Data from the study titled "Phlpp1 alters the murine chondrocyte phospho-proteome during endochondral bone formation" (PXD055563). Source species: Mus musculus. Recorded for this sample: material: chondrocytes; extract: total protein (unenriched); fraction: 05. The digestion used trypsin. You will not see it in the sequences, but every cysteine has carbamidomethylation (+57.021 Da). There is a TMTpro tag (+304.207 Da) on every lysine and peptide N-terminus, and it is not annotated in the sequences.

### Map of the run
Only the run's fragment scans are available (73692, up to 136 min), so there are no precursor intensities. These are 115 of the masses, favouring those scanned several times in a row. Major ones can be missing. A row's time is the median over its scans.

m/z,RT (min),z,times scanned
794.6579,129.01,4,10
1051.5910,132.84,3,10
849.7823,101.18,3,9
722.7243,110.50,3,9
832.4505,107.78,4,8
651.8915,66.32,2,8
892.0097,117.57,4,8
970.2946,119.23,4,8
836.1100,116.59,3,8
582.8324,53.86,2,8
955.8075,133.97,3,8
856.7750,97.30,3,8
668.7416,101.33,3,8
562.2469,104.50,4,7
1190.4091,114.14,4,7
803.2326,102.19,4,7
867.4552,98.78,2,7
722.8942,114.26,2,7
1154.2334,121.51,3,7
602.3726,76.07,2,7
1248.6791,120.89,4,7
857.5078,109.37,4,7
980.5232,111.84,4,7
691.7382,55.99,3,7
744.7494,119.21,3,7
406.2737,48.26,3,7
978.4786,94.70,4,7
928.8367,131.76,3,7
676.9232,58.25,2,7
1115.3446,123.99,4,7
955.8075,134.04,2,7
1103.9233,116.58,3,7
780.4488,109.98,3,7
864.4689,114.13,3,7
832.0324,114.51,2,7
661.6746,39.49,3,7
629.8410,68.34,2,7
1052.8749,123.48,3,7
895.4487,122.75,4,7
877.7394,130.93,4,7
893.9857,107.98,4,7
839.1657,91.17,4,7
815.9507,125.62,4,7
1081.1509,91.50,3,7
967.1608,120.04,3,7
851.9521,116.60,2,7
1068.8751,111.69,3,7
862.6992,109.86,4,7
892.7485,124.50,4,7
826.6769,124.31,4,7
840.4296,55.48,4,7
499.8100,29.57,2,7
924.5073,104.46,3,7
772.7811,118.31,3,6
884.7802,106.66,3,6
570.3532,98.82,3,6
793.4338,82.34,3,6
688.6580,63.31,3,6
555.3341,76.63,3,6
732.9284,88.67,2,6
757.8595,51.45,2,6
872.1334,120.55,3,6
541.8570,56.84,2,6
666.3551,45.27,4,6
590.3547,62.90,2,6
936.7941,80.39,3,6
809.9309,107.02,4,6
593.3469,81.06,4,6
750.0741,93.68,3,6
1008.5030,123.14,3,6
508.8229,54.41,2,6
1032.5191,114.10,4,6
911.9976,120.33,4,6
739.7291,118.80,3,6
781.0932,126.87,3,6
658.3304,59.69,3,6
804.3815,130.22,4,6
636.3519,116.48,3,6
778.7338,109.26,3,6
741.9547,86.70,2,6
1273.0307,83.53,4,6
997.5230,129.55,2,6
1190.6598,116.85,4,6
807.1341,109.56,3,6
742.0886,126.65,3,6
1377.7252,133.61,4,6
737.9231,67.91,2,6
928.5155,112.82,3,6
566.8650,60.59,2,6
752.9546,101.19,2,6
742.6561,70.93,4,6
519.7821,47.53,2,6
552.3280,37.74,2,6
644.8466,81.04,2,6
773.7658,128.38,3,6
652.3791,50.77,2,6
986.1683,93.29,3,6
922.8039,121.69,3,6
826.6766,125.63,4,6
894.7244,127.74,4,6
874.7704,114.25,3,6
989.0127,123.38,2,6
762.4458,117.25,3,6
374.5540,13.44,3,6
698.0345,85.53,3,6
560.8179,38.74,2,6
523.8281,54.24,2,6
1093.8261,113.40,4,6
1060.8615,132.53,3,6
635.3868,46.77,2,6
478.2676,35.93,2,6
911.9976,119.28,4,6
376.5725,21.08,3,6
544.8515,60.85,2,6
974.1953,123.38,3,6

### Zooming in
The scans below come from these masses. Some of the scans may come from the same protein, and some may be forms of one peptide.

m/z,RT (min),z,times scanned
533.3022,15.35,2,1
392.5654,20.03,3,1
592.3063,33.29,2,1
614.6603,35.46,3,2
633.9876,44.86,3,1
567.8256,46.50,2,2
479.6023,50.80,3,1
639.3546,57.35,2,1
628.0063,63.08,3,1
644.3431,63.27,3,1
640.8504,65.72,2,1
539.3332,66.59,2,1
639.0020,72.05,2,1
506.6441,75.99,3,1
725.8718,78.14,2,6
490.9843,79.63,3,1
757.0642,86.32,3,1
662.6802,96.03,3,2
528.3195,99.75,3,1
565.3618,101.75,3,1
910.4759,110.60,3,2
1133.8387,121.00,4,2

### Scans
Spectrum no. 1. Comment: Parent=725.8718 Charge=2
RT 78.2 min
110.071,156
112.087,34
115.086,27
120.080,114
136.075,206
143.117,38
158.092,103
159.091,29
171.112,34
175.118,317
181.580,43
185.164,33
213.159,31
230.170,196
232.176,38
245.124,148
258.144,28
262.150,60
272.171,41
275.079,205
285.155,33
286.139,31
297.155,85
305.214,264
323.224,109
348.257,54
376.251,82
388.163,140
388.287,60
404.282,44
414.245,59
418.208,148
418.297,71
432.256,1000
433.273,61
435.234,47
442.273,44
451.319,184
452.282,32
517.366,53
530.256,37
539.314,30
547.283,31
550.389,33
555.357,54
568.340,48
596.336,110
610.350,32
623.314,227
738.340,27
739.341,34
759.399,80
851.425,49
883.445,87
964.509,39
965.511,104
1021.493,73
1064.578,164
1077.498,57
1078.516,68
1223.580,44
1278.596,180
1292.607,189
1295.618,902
Hits: unassigned

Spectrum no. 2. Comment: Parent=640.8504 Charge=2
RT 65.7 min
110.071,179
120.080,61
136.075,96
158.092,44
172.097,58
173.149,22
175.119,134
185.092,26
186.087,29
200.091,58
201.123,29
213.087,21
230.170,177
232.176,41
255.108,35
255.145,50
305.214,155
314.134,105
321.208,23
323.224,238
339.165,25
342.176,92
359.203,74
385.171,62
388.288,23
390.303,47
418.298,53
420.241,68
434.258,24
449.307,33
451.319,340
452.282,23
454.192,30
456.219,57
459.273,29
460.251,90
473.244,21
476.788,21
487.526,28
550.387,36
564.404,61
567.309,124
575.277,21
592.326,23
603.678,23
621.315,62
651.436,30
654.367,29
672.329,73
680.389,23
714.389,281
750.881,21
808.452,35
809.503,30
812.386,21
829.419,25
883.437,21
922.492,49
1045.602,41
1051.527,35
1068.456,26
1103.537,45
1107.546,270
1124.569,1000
Hits:
- FDLQNPSR (prob. 99%)
Source protein: SWI/SNF complex subunit SMARCC1 (Smarcc1, P97496)
Peak identities: 120.080 is imm F, 158.092 is y1-NH3, 175.119 is y1, 305.214 is cleaved tag, 342.176 is y3-NH3, 359.203 is y3, 452.282 is b1, 456.219 is y4-NH3, 473.244 is y4, 567.309 is b2, 680.389 is b3, 714.389 is y6, 808.452 is b4, 812.386 is y7-NH3, 829.419 is y7, 922.492 is b5

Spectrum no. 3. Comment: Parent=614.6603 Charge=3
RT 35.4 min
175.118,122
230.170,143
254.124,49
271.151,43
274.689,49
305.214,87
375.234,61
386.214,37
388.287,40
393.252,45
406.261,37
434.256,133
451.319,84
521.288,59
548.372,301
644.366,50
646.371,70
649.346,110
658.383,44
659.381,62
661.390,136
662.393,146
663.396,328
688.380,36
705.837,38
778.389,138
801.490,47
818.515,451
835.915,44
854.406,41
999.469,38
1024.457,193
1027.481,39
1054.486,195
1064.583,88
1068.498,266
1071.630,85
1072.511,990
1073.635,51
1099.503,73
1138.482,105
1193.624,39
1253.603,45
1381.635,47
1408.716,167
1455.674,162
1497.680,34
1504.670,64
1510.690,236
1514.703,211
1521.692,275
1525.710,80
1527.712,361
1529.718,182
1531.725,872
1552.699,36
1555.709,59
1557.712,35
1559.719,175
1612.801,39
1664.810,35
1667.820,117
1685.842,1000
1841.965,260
Hits:
- ESQEMDNRPK (prob. 99%)
Source protein: Adaptin ear-binding coat-associated protein 1 (Necap1, Q9CR95)
Peak identities: 274.689 is y2^2, 305.214 is cleaved tag, 406.261 is a1, 434.256 is b1, 451.319 is y1, 521.288 is b2, 548.372 is y2, 649.346 is b3, 778.389 is b4, 801.490 is y4-NH3, 818.515 is y4, 1024.457 is b6, 1064.583 is y6, 1193.624 is y7, 1408.716 is y9, 1841.965 is precursor

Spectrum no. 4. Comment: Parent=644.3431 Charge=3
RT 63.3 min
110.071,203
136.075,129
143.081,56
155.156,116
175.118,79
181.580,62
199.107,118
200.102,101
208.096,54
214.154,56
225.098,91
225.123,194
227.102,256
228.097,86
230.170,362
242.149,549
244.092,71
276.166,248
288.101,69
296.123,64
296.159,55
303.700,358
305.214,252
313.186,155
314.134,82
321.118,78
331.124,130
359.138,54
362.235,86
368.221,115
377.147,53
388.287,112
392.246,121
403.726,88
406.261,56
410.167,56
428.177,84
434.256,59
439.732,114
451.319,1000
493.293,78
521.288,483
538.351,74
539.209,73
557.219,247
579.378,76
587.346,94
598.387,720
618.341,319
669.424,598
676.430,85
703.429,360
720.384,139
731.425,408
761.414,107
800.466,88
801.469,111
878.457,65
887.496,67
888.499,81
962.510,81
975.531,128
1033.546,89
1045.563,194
Hits:
- EQTGLEAHSLGLDTR (prob. 90%)
Source protein: Lanosterol synthase (Lss, Q8BLN5)
Peak identities: 110.071 is imm H, 175.118 is y1, 276.166 is y2, 305.214 is cleaved tag, 406.261 is a1, 434.256 is b1, 720.384 is b4, 761.414 is y7, 962.510 is b6, 1033.546 is b7

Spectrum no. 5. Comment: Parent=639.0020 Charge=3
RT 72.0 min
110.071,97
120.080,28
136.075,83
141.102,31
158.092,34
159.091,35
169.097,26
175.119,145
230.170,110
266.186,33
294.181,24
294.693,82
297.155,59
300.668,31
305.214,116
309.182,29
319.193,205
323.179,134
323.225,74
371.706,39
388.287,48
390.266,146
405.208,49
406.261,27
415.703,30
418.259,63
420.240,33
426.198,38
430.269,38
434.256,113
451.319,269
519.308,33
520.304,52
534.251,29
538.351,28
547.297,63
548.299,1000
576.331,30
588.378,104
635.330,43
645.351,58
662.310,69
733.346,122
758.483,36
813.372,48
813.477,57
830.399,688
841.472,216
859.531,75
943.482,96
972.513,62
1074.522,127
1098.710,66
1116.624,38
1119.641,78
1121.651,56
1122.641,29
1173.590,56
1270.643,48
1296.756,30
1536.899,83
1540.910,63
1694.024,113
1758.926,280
Hits:
- ENPPVMLPAQETER (prob. 99%)
Source protein: Chaperone Ric-8A (Ric8a, Q3TIR3)
Peak identities: 141.102 is internal PA-CO, 158.092 is y1-NH3, 169.097 is internal PA, 175.119 is y1, 294.181 is internal PPV, 297.155 is internal PAQ, 305.214 is cleaved tag, 405.208 is y3, 406.261 is a1, 415.703 is y7^2, 426.198 is internal PAQE, 434.256 is b1, 520.304 is a2, 534.251 is y4, 548.299 is b2, 645.351 is b3, 662.310 is y5, 733.346 is y6, 813.372 is y7-NH3, 813.477 is a5, 830.399 is y7, 841.472 is b5, 943.482 is y8, 972.513 is b6, 1074.522 is y9, 1173.590 is y10, 1270.643 is y11

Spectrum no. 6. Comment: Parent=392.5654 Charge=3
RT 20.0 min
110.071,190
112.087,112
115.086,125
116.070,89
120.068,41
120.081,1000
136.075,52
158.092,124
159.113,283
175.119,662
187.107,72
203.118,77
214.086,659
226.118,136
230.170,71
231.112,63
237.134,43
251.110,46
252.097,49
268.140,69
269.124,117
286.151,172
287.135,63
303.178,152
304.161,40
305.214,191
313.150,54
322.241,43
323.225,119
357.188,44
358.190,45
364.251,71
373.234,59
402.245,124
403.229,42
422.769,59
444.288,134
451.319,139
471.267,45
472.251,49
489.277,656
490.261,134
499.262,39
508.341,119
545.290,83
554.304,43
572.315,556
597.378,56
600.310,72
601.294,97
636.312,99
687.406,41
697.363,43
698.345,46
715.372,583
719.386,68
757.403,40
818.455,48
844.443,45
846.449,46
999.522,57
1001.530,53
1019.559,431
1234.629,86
Hits:
- RPQSVER (prob. 99%)
Source protein: Etoposide-induced protein 2.4 (Ei24, Q61070)
Peak identities: 112.087 is imm R-NH3, 158.092 is y1-NH3, 175.119 is y1, 286.151 is y2-H2O, 287.135 is y2-NH3, 304.161 is y2, 305.214 is cleaved tag, 313.150 is internal PQS, 358.190 is y6^2, 403.229 is y3, 472.251 is y4-H2O, 490.261 is y4, 600.310 is y5-H2O, 601.294 is y5-NH3, 697.363 is y6-H2O, 698.345 is y6-NH3, 715.372 is y6

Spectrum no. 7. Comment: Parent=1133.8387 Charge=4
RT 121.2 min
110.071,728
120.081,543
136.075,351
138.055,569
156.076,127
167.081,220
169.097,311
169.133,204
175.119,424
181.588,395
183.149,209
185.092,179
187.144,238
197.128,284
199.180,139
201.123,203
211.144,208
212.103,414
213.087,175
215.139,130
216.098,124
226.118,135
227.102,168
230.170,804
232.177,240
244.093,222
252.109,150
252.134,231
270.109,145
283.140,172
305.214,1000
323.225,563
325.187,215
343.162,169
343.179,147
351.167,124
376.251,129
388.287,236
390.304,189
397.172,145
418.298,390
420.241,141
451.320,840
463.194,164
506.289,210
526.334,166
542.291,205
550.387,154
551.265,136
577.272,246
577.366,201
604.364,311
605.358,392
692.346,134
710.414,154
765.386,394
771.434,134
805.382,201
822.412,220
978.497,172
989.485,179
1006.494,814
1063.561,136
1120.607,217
Hits:
- SGGVCGPSPPCITTVSVNESLLTPLNLEIDPNAQCVK (prob. 90%)
Source protein: Keratin, type II cuticular Hb5 (Krt85, Q9Z2T6) (or a close relative), a common contaminant
Peak identities: 305.214 is cleaved tag, 451.320 is y1, 506.289 is b3, 550.387 is y2, 577.366 is a4, 605.358 is b4, 710.414 is y3, 765.386 is b5, 822.412 is b6, 978.497 is a8, 1006.494 is b8, 1120.607 is y7

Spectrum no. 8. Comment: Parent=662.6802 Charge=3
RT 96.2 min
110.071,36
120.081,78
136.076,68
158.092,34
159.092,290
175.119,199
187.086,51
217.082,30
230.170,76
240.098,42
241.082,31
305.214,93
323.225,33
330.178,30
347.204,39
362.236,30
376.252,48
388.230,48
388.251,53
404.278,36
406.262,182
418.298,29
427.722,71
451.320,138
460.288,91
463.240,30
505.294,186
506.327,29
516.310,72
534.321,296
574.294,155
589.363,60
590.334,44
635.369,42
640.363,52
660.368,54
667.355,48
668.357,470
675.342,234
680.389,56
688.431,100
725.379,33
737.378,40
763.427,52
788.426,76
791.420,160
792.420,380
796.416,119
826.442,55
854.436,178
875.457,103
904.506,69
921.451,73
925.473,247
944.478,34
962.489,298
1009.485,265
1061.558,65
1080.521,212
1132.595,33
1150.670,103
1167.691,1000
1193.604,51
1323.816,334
Hits:
- AEYWAVSSLTGENVR (prob. 99%)
Source protein: Ras-related protein Rab-34 (Rab34, Q64008)
Peak identities: 136.076 is imm Y, 158.092 is y1-NH3, 159.092 is imm W, 175.119 is y1, 305.214 is cleaved tag, 376.252 is b1, 388.230 is y3, 505.294 is b2, 574.294 is y5, 640.363 is a3, 668.357 is b3, 675.342 is y6, 788.426 is y7, 826.442 is a4, 854.436 is b4, 875.457 is y8, 925.473 is b5, 944.478 is y9-H2O, 962.489 is y9, 1061.558 is y10, 1132.595 is y11

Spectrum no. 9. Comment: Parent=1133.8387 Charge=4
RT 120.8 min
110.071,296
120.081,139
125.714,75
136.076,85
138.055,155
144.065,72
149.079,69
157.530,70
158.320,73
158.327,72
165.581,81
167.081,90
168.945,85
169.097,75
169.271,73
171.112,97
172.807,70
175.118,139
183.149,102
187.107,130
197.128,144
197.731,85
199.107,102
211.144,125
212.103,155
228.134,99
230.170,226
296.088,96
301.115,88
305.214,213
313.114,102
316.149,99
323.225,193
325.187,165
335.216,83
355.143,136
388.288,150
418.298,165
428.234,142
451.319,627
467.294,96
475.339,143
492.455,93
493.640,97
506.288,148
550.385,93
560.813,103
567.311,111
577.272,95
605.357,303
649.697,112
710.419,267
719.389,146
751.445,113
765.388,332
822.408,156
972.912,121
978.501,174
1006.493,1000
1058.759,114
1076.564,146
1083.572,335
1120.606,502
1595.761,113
Same precursor as scan 7 and at about the same time. Recurring here: that scan's b4, b5, b6, b8, y1, y2, y3 and y7.
Hits:
- SGGVCGPSPPCITTVSVNESLLTPLNLEIDPNAQCVK (prob. 90%)
Source protein: Keratin, type II cuticular Hb5 (Krt85, Q9Z2T6) (or a close relative), a common contaminant
Peak identities: 305.214 is cleaved tag, 325.187 is internal PLN, 355.143 is internal PPC, 451.319 is y1, 506.288 is b3, 550.385 is y2, 560.813 is y7^2, 567.311 is internal PLNLE, 605.357 is b4, 710.419 is y3, 765.388 is b5, 822.408 is b6, 978.501 is a8, 1006.493 is b8, 1120.606 is y7

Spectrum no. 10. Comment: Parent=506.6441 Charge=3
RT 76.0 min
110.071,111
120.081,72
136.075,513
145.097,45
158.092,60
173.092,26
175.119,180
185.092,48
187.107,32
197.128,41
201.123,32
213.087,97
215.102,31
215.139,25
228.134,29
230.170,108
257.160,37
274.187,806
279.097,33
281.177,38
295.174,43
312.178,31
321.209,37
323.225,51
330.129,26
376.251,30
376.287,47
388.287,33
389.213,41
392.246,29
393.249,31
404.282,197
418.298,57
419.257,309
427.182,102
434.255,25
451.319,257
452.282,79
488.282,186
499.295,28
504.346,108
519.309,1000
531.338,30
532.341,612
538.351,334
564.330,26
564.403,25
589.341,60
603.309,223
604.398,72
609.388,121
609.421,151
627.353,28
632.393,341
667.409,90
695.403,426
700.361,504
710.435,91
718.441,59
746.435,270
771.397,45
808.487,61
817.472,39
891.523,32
Hits:
- NLYLTASK (prob. 99%)
Source protein: Ras-related protein Rab-34 (Rab34, Q64008)
Peak identities: 136.075 is imm Y, 419.257 is b1, 451.319 is y1, 504.346 is a2, 532.341 is b2, 538.351 is y2, 609.388 is y3, 667.409 is a3, 695.403 is b3, 710.435 is y4, 808.487 is b4, 891.523 is b5-H2O

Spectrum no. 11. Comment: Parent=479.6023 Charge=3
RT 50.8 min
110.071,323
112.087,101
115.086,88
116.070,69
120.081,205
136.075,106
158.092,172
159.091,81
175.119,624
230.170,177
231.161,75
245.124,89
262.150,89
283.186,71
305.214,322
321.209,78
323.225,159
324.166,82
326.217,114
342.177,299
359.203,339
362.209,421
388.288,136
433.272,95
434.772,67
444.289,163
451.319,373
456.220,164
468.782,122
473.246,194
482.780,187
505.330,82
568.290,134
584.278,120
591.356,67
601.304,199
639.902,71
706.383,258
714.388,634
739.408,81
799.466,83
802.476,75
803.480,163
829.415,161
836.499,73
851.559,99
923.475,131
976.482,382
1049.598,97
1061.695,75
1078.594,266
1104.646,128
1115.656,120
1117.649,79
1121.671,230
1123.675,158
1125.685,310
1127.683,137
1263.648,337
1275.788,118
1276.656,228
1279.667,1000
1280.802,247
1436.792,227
Compared with scan 2, this peptide measures about 156.10 Da heavier. The peaks in common include that scan's y1, y3, y4, y6 and y7. Moved by the same mass: that scan's b3 to 836.499 (b4 here), b5 to 1078.594 (b6 here).
Hits:
- RFDLQNPSR (prob. 99%)
Source protein: SWI/SNF complex subunit SMARCC1 (Smarcc1, P97496)
Peak identities: 112.087 is imm R-NH3, 120.081 is imm F, 158.092 is y1-NH3, 175.119 is y1, 231.161 is b1^2, 245.124 is y2-NH3, 262.150 is y2, 305.214 is cleaved tag, 342.177 is y3-NH3, 359.203 is y3, 362.209 is b3^2, 456.220 is y4-NH3, 473.246 is y4, 482.780 is b5^2, 584.278 is y5-NH3, 591.356 is b2-NH3, 601.304 is y5, 706.383 is b3-NH3, 714.388 is y6, 829.415 is y7, 836.499 is b4, 976.482 is y8, 1078.594 is b6, 1436.792 is precursor

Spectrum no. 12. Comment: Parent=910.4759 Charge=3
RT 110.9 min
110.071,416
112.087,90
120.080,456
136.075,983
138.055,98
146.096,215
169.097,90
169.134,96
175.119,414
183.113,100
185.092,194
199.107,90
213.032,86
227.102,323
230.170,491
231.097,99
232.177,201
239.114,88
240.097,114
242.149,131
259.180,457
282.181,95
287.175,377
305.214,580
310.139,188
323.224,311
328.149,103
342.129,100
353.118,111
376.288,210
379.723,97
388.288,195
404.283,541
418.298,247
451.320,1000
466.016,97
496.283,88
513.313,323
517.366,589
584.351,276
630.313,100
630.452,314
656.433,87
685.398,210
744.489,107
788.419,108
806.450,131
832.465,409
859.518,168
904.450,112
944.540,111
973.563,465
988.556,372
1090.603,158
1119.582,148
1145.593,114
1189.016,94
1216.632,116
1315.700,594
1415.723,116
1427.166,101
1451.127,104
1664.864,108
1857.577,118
Hits:
- VLLNDGGYYDPETGVFTAPLAGR (prob. 99%)
Source protein: EMILIN-1 (Emilin1, Q99K41)
Peak identities: 112.087 is imm R-NH3, 120.080 is imm F, 136.075 is imm Y, 169.097 is internal AP, 175.119 is y1, 199.107 is internal PE-CO, 227.102 is internal PE, 231.097 is internal ET, 242.149 is internal LAG, 282.181 is internal APL, 305.214 is cleaved tag, 310.139 is internal PET-H2O, 328.149 is internal PET, 342.129 is internal DPE, 376.288 is a1, 404.283 is b1, 496.283 is y5-NH3, 513.313 is y5, 517.366 is b2, 584.351 is y6, 630.452 is b3, 685.398 is y7, 744.489 is b4, 832.465 is y8, 859.518 is b5, 973.563 is b7, 988.556 is y10, 1315.700 is y13

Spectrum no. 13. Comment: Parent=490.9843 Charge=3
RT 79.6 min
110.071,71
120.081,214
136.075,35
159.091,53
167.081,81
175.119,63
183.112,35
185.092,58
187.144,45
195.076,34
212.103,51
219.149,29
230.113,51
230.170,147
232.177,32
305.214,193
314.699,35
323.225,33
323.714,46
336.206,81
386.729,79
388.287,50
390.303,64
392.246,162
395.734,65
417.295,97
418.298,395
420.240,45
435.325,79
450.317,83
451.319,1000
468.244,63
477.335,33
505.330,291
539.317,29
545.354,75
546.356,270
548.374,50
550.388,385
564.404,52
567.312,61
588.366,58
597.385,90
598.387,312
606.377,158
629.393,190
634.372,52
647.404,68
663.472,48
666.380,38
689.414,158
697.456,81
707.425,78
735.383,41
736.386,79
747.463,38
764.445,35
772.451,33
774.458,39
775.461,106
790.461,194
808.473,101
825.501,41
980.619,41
Hits:
- LTSTTVIK (prob. 90%)
Source protein: T cell receptor alpha variable 13D-1 (Trav13d-1, A0A075B606)
Peak identities: 305.214 is cleaved tag, 390.303 is a1, 418.298 is b1, 451.319 is y1, 564.404 is y2, 588.366 is b3-H2O, 606.377 is b3, 663.472 is y3, 689.414 is b4-H2O, 707.425 is b4, 790.461 is b5-H2O, 808.473 is b5

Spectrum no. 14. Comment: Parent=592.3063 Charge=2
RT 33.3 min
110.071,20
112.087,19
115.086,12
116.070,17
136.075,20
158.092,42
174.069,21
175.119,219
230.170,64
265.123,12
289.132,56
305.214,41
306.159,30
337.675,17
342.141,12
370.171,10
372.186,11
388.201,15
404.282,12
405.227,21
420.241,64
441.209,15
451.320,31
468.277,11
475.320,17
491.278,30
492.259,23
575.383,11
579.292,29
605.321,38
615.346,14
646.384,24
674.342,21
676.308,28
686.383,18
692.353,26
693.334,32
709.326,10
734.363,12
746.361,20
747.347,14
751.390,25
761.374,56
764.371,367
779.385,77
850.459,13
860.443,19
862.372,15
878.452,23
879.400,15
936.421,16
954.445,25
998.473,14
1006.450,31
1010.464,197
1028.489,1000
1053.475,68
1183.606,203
Hits:
- DANSSVMR (prob. 99%)
Source protein: Transportin-3 (Tnpo3, Q6P2B1)
Peak identities: 112.087 is imm R-NH3, 158.092 is y1-NH3, 175.119 is y1, 289.132 is y2-NH3, 305.214 is cleaved tag, 306.159 is y2, 388.201 is y3-NH3, 405.227 is y3, 420.241 is b1, 491.278 is b2, 492.259 is y4, 579.292 is y5, 605.321 is b3, 674.342 is b4-H2O, 676.308 is y6-NH3, 692.353 is b4, 693.334 is y6, 746.361 is y7-H2O, 747.347 is y7-NH3, 751.390 is a5, 761.374 is b5-H2O, 764.371 is y7, 779.385 is b5, 850.459 is a6, 860.443 is b6-H2O, 878.452 is b6, 1183.606 is precursor

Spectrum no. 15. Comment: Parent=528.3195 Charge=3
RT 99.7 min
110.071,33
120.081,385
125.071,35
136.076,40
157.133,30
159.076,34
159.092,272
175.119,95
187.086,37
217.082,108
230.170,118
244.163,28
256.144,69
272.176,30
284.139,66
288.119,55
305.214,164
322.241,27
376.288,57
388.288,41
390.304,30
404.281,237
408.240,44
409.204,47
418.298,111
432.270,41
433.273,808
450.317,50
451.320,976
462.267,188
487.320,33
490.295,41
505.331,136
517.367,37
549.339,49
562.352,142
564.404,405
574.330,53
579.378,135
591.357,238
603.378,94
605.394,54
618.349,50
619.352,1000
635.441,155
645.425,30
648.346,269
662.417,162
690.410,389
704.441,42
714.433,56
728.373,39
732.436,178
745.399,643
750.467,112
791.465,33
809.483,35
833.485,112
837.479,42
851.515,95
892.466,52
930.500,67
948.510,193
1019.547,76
Hits:
- QWLTDALK (prob. 99%)
Source protein: Ras-related protein Rab-34 (Rab34, Q64008)
Peak identities: 159.092 is imm W, 217.082 is internal TD, 288.119 is internal TDA, 305.214 is cleaved tag, 433.273 is b1, 451.320 is y1, 564.404 is y2, 591.357 is a2, 619.352 is b2, 635.441 is y3, 704.441 is a3, 732.436 is b3, 750.467 is y4, 833.485 is b4, 851.515 is y5, 930.500 is b5-H2O, 948.510 is b5, 1019.547 is b6

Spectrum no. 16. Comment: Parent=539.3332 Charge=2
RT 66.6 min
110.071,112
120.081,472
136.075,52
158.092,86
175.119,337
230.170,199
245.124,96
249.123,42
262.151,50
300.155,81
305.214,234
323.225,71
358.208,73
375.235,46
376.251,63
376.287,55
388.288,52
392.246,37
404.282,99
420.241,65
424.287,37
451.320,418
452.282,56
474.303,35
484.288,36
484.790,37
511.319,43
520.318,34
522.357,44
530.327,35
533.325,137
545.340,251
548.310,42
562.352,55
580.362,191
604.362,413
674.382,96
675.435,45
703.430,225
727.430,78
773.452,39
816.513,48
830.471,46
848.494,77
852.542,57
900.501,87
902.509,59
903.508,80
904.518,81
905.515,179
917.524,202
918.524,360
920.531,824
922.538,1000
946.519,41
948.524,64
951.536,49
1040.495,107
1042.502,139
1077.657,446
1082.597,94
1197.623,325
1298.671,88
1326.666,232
Hits:
- VEAVLSR (prob. 99%)
Source protein: EMILIN-1 (Emilin1, Q99K41) (or a close relative)
Peak identities: 158.092 is y1-NH3, 175.119 is y1, 245.124 is y2-NH3, 262.151 is y2, 300.155 is internal EAV, 305.214 is cleaved tag, 358.208 is y3-NH3, 375.235 is y3, 376.287 is a1, 404.282 is b1, 474.303 is y4, 530.327 is precursor-H2O^2, 533.325 is b2, 545.340 is y5, 604.362 is b3, 674.382 is y6, 675.435 is a4, 703.430 is b4, 816.513 is b5, 1077.657 is precursor

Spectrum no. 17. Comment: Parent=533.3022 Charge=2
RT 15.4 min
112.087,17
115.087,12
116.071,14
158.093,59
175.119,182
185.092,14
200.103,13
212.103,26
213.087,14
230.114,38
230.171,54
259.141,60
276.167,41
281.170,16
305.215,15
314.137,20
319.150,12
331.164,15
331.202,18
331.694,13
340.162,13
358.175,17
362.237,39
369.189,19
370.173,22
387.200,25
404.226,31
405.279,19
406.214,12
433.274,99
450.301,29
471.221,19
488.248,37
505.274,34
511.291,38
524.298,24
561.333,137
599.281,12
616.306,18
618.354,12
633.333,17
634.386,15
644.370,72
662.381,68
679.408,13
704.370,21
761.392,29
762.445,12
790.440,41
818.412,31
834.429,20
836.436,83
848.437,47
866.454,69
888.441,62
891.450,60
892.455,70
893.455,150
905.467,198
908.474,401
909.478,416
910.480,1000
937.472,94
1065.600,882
Hits:
- GAQTQTR (prob. 99%)
Source protein: tRNA (adenine(58)-N(1))-methyltransferase catalytic subunit TRMT61A (Trmt61a, Q80XC2)
Peak identities: 112.087 is imm R-NH3, 158.093 is y1-NH3, 175.119 is y1, 259.141 is y2-NH3, 276.167 is y2, 305.215 is cleaved tag, 362.237 is b1, 387.200 is y3-NH3, 404.226 is y3, 405.279 is a2, 433.274 is b2, 488.248 is y4-NH3, 505.274 is y4, 524.298 is precursor-H2O^2, 561.333 is b3, 616.306 is y5-NH3, 633.333 is y5, 634.386 is a4, 644.370 is b4-H2O, 662.381 is b4, 704.370 is y6, 762.445 is a5, 790.440 is b5, 1065.600 is precursor

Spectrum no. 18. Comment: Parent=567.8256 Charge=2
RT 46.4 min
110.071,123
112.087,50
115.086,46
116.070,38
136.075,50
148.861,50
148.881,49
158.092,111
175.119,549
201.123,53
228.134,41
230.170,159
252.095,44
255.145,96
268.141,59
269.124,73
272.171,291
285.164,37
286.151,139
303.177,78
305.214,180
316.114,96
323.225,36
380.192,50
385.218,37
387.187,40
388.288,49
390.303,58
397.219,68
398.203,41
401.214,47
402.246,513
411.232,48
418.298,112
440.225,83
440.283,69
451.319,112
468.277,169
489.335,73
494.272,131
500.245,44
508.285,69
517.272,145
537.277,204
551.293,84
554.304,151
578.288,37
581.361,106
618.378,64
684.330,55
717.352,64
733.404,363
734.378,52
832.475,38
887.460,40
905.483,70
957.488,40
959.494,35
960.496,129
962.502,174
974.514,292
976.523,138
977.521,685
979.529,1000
Hits:
- LAEDVQR (prob. 99%)
Source protein: EMILIN-1 (Emilin1, Q99K41)
Peak identities: 112.087 is imm R-NH3, 158.092 is y1-NH3, 175.119 is y1, 285.164 is y2-H2O, 286.151 is y2-NH3, 303.177 is y2, 305.214 is cleaved tag, 316.114 is internal AED, 385.218 is y3-NH3, 390.303 is a1, 402.246 is y3, 418.298 is b1, 489.335 is b2, 500.245 is y4-NH3, 517.272 is y4, 618.378 is b3, 717.352 is y6, 733.404 is b4, 832.475 is b5

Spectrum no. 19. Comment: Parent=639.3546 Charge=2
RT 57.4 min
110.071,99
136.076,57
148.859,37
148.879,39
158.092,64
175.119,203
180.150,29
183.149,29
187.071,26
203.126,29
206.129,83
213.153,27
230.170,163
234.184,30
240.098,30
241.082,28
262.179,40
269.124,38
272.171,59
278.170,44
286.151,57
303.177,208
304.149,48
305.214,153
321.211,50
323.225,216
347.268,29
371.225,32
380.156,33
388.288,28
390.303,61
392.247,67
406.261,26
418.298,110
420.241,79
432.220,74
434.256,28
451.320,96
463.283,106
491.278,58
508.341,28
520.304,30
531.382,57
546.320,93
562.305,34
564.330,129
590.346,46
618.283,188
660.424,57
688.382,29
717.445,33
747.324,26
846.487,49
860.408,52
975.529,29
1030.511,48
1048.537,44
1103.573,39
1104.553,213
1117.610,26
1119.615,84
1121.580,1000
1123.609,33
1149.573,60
Hits:
- LLEGEEQR (prob. 99%)
Source protein: Keratin, type II cuticular Hb5 (Krt85, Q9Z2T6) (or a close relative), a common contaminant
Peak identities: 158.092 is y1-NH3, 175.119 is y1, 286.151 is y2-NH3, 303.177 is y2, 305.214 is cleaved tag, 390.303 is a1, 418.298 is b1, 432.220 is y3, 531.382 is b2, 618.283 is y5, 660.424 is b3, 717.445 is b4, 747.324 is y6, 846.487 is b5, 860.408 is y7, 975.529 is b6

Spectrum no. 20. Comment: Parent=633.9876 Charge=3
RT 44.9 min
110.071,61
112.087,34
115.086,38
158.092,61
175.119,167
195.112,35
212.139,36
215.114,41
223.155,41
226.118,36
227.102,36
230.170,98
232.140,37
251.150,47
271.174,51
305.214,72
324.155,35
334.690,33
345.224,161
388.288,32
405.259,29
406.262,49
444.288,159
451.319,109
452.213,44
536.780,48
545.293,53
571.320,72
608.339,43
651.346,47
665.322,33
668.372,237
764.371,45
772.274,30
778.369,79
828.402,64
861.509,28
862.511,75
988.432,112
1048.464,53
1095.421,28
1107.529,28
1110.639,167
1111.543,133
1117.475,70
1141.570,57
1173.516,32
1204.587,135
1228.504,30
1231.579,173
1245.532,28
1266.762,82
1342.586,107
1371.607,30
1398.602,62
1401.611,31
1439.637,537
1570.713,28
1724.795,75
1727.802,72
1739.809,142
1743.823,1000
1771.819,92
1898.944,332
Hits:
- RPPQECCPPELGR (prob. 99%)
Source protein: EMILIN-1 (Emilin1, Q99K41)
Peak identities: 112.087 is imm R-NH3, 158.092 is y1-NH3, 175.119 is y1, 215.114 is y2-NH3, 232.140 is y2, 271.174 is b2-NH3^2, 305.214 is cleaved tag, 324.155 is internal PPE, 334.690 is y6^2, 345.224 is y3, 452.213 is internal PPQE, 536.780 is b6^2, 571.320 is y5, 651.346 is y6-NH3, 665.322 is b8^2, 668.372 is y6, 772.274 is internal PPQECC, 778.369 is b10^2, 828.402 is y7, 988.432 is y8, 1117.475 is y9, 1228.504 is y10-NH3, 1245.532 is y10, 1342.586 is y11, 1439.637 is y12

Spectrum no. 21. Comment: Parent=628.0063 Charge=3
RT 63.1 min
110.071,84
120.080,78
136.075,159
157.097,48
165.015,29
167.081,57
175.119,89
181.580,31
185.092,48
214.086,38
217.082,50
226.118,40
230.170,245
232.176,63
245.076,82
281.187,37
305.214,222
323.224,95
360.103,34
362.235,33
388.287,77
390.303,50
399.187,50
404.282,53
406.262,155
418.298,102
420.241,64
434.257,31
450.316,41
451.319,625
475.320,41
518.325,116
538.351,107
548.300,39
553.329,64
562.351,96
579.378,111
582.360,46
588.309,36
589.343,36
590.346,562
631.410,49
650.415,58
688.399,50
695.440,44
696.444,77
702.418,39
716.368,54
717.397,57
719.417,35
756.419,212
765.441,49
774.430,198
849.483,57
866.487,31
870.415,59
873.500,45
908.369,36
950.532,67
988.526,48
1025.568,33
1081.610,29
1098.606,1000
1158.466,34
Hits:
- IGDPSVDEDAQK (prob. 99%)
Source protein: Nesprin-3 (Syne3, Q4FZC9)
Peak identities: 305.214 is cleaved tag, 360.103 is internal DED, 390.303 is a1, 399.187 is internal DPSV, 418.298 is b1, 451.319 is y1, 475.320 is b2, 562.351 is a3, 579.378 is y2, 590.346 is b3, 650.415 is y3, 756.419 is b5-H2O, 765.441 is y4, 774.430 is b5, 873.500 is b6, 988.526 is b7

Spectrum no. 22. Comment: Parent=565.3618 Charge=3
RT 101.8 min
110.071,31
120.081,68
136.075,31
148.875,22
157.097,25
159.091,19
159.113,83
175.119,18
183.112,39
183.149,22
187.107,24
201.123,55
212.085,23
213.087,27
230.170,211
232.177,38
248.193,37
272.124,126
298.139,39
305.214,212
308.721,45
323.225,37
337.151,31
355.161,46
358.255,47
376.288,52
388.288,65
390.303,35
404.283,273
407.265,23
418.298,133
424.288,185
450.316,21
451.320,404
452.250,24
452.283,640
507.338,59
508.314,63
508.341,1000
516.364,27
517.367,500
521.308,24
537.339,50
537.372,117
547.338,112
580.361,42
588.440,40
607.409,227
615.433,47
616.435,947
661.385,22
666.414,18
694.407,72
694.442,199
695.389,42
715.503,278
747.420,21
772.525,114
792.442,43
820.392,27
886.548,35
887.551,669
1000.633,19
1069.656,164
Hits:
- VIVVGDLSVGK (prob. 99%)
Source protein: Ras-related protein Rab-34 (Rab34, Q64008)
Peak identities: 157.097 is internal VG, 159.113 is internal SV-CO, 183.112 is internal LS-H2O, 187.107 is internal SV, 201.123 is internal LS, 272.124 is internal VGD, 305.214 is cleaved tag, 376.288 is a1, 404.283 is b1, 451.320 is y1, 508.341 is y2, 517.367 is b2, 588.440 is a3, 607.409 is y3, 616.435 is b3, 694.442 is y4, 715.503 is b4, 772.525 is b5, 887.551 is b6, 1000.633 is b7, 1069.656 is b8-H2O

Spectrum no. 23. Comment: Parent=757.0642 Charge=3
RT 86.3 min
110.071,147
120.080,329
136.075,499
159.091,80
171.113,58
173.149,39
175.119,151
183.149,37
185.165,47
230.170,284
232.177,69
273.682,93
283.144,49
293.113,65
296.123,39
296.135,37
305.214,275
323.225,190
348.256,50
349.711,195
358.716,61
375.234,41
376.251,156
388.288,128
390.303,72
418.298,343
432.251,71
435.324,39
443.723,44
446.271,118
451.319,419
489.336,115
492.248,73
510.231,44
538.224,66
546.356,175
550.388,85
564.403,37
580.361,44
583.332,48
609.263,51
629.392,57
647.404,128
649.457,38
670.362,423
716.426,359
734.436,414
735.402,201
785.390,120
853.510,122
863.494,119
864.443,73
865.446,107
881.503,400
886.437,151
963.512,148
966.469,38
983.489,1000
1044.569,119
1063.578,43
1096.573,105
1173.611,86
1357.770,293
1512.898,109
Hits:
- IQTSFYELPTDSHASLR (prob. 99%)
Source protein: Transportin-3 (Tnpo3, Q6P2B1)
Peak identities: 110.071 is imm H, 120.080 is imm F, 136.075 is imm Y, 175.119 is y1, 293.113 is internal YE, 296.135 is internal SHA, 305.214 is cleaved tag, 375.234 is y3, 390.303 is a1, 418.298 is b1, 443.723 is y8^2, 446.271 is y4, 492.248 is y9^2, 538.224 is internal PTDSH, 546.356 is b2, 583.332 is y5, 609.263 is internal PTDSHA, 629.392 is b3-H2O, 647.404 is b3, 670.362 is y6, 716.426 is b4-H2O, 734.436 is b4, 785.390 is y7, 853.510 is a5, 863.494 is b5-H2O, 881.503 is b5, 886.437 is y8, 966.469 is y9-NH3, 983.489 is y9, 1044.569 is b6, 1096.573 is y10, 1173.611 is b7
Another precursor seems to contribute: ALMDEVVK (2+, m/z 756.95): 451.319 is y1, 489.336 is b2, 550.388 is y2, 649.457 is y3, 735.402 is b4, 864.443 is b5, 963.512 is b6

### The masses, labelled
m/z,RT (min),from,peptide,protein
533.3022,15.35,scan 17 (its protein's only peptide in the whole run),GAQTQTR,Trmt61a (rests on one peptide)
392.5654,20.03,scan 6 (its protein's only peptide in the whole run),RPQSVER,Ei24 (rests on one peptide)
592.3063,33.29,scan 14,DANSSVMR,Tnpo3
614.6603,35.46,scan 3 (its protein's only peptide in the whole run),ESQEMDNRPK,Necap1 (rests on one peptide)
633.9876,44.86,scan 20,RPPQECCPPELGR,Emilin1
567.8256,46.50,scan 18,LAEDVQR,Emilin1
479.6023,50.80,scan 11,RFDLQNPSR,Smarcc1
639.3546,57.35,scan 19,LLEGEEQR,"Krt85 (or a close relative), a contaminant"
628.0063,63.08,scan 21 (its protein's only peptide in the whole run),IGDPSVDEDAQK,Syne3 (rests on one peptide)
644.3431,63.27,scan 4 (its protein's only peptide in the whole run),EQTGLEAHSLGLDTR,Lss (rests on one peptide)
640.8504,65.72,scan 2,FDLQNPSR,Smarcc1
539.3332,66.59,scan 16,VEAVLSR,Emilin1 (or a close relative)
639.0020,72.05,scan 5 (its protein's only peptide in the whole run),ENPPVMLPAQETER,Ric8a (rests on one peptide)
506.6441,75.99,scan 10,NLYLTASK,Rab34
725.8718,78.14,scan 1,unassigned,-
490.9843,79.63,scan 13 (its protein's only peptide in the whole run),LTSTTVIK,Trav13d-1 (rests on one peptide)
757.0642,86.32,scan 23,IQTSFYELPTDSHASLR,Tnpo3
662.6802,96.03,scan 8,AEYWAVSSLTGENVR,Rab34
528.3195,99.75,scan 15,QWLTDALK,Rab34
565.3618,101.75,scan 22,VIVVGDLSVGK,Rab34
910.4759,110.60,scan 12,VLLNDGGYYDPETGVFTAPLAGR,Emilin1
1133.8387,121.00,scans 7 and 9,SGGVCGPSPPCITTVSVNESLLTPLNLEIDPNAQCVK,"Krt85 (or a close relative), a contaminant"

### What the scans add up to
- Scans 2 and 11: 2 peptides of SWI/SNF complex subunit SMARCC1 (Smarcc1, P97496). These scans cover residues 135-143 of its 1104 residues.
- Scans 7, 9 and 19: 2 peptides of Keratin, type II cuticular Hb5 (Krt85, Q9Z2T6), a common contaminant. These scans cover residues 84-120 and 426-433 of its 507 residues. Each could also come from a close relative.
- Scans 8, 10, 15 and 22: 4 peptides of Ras-related protein Rab-34 (Rab34, Q64008). These scans cover residues 55-65, 145-152, 192-206 and 245-252 of its 259 residues.
- Scans 12, 16, 18 and 20: 4 peptides of EMILIN-1 (Emilin1, Q99K41). These scans cover residues 208-214, 349-361, 893-915 and 930-936 of its 1017 residues. 1 of the peptides could also come from a close relative.
- Scans 14 and 23: 2 peptides of Transportin-3 (Tnpo3, Q6P2B1). These scans cover residues 71-87 and 790-797 of its 923 residues.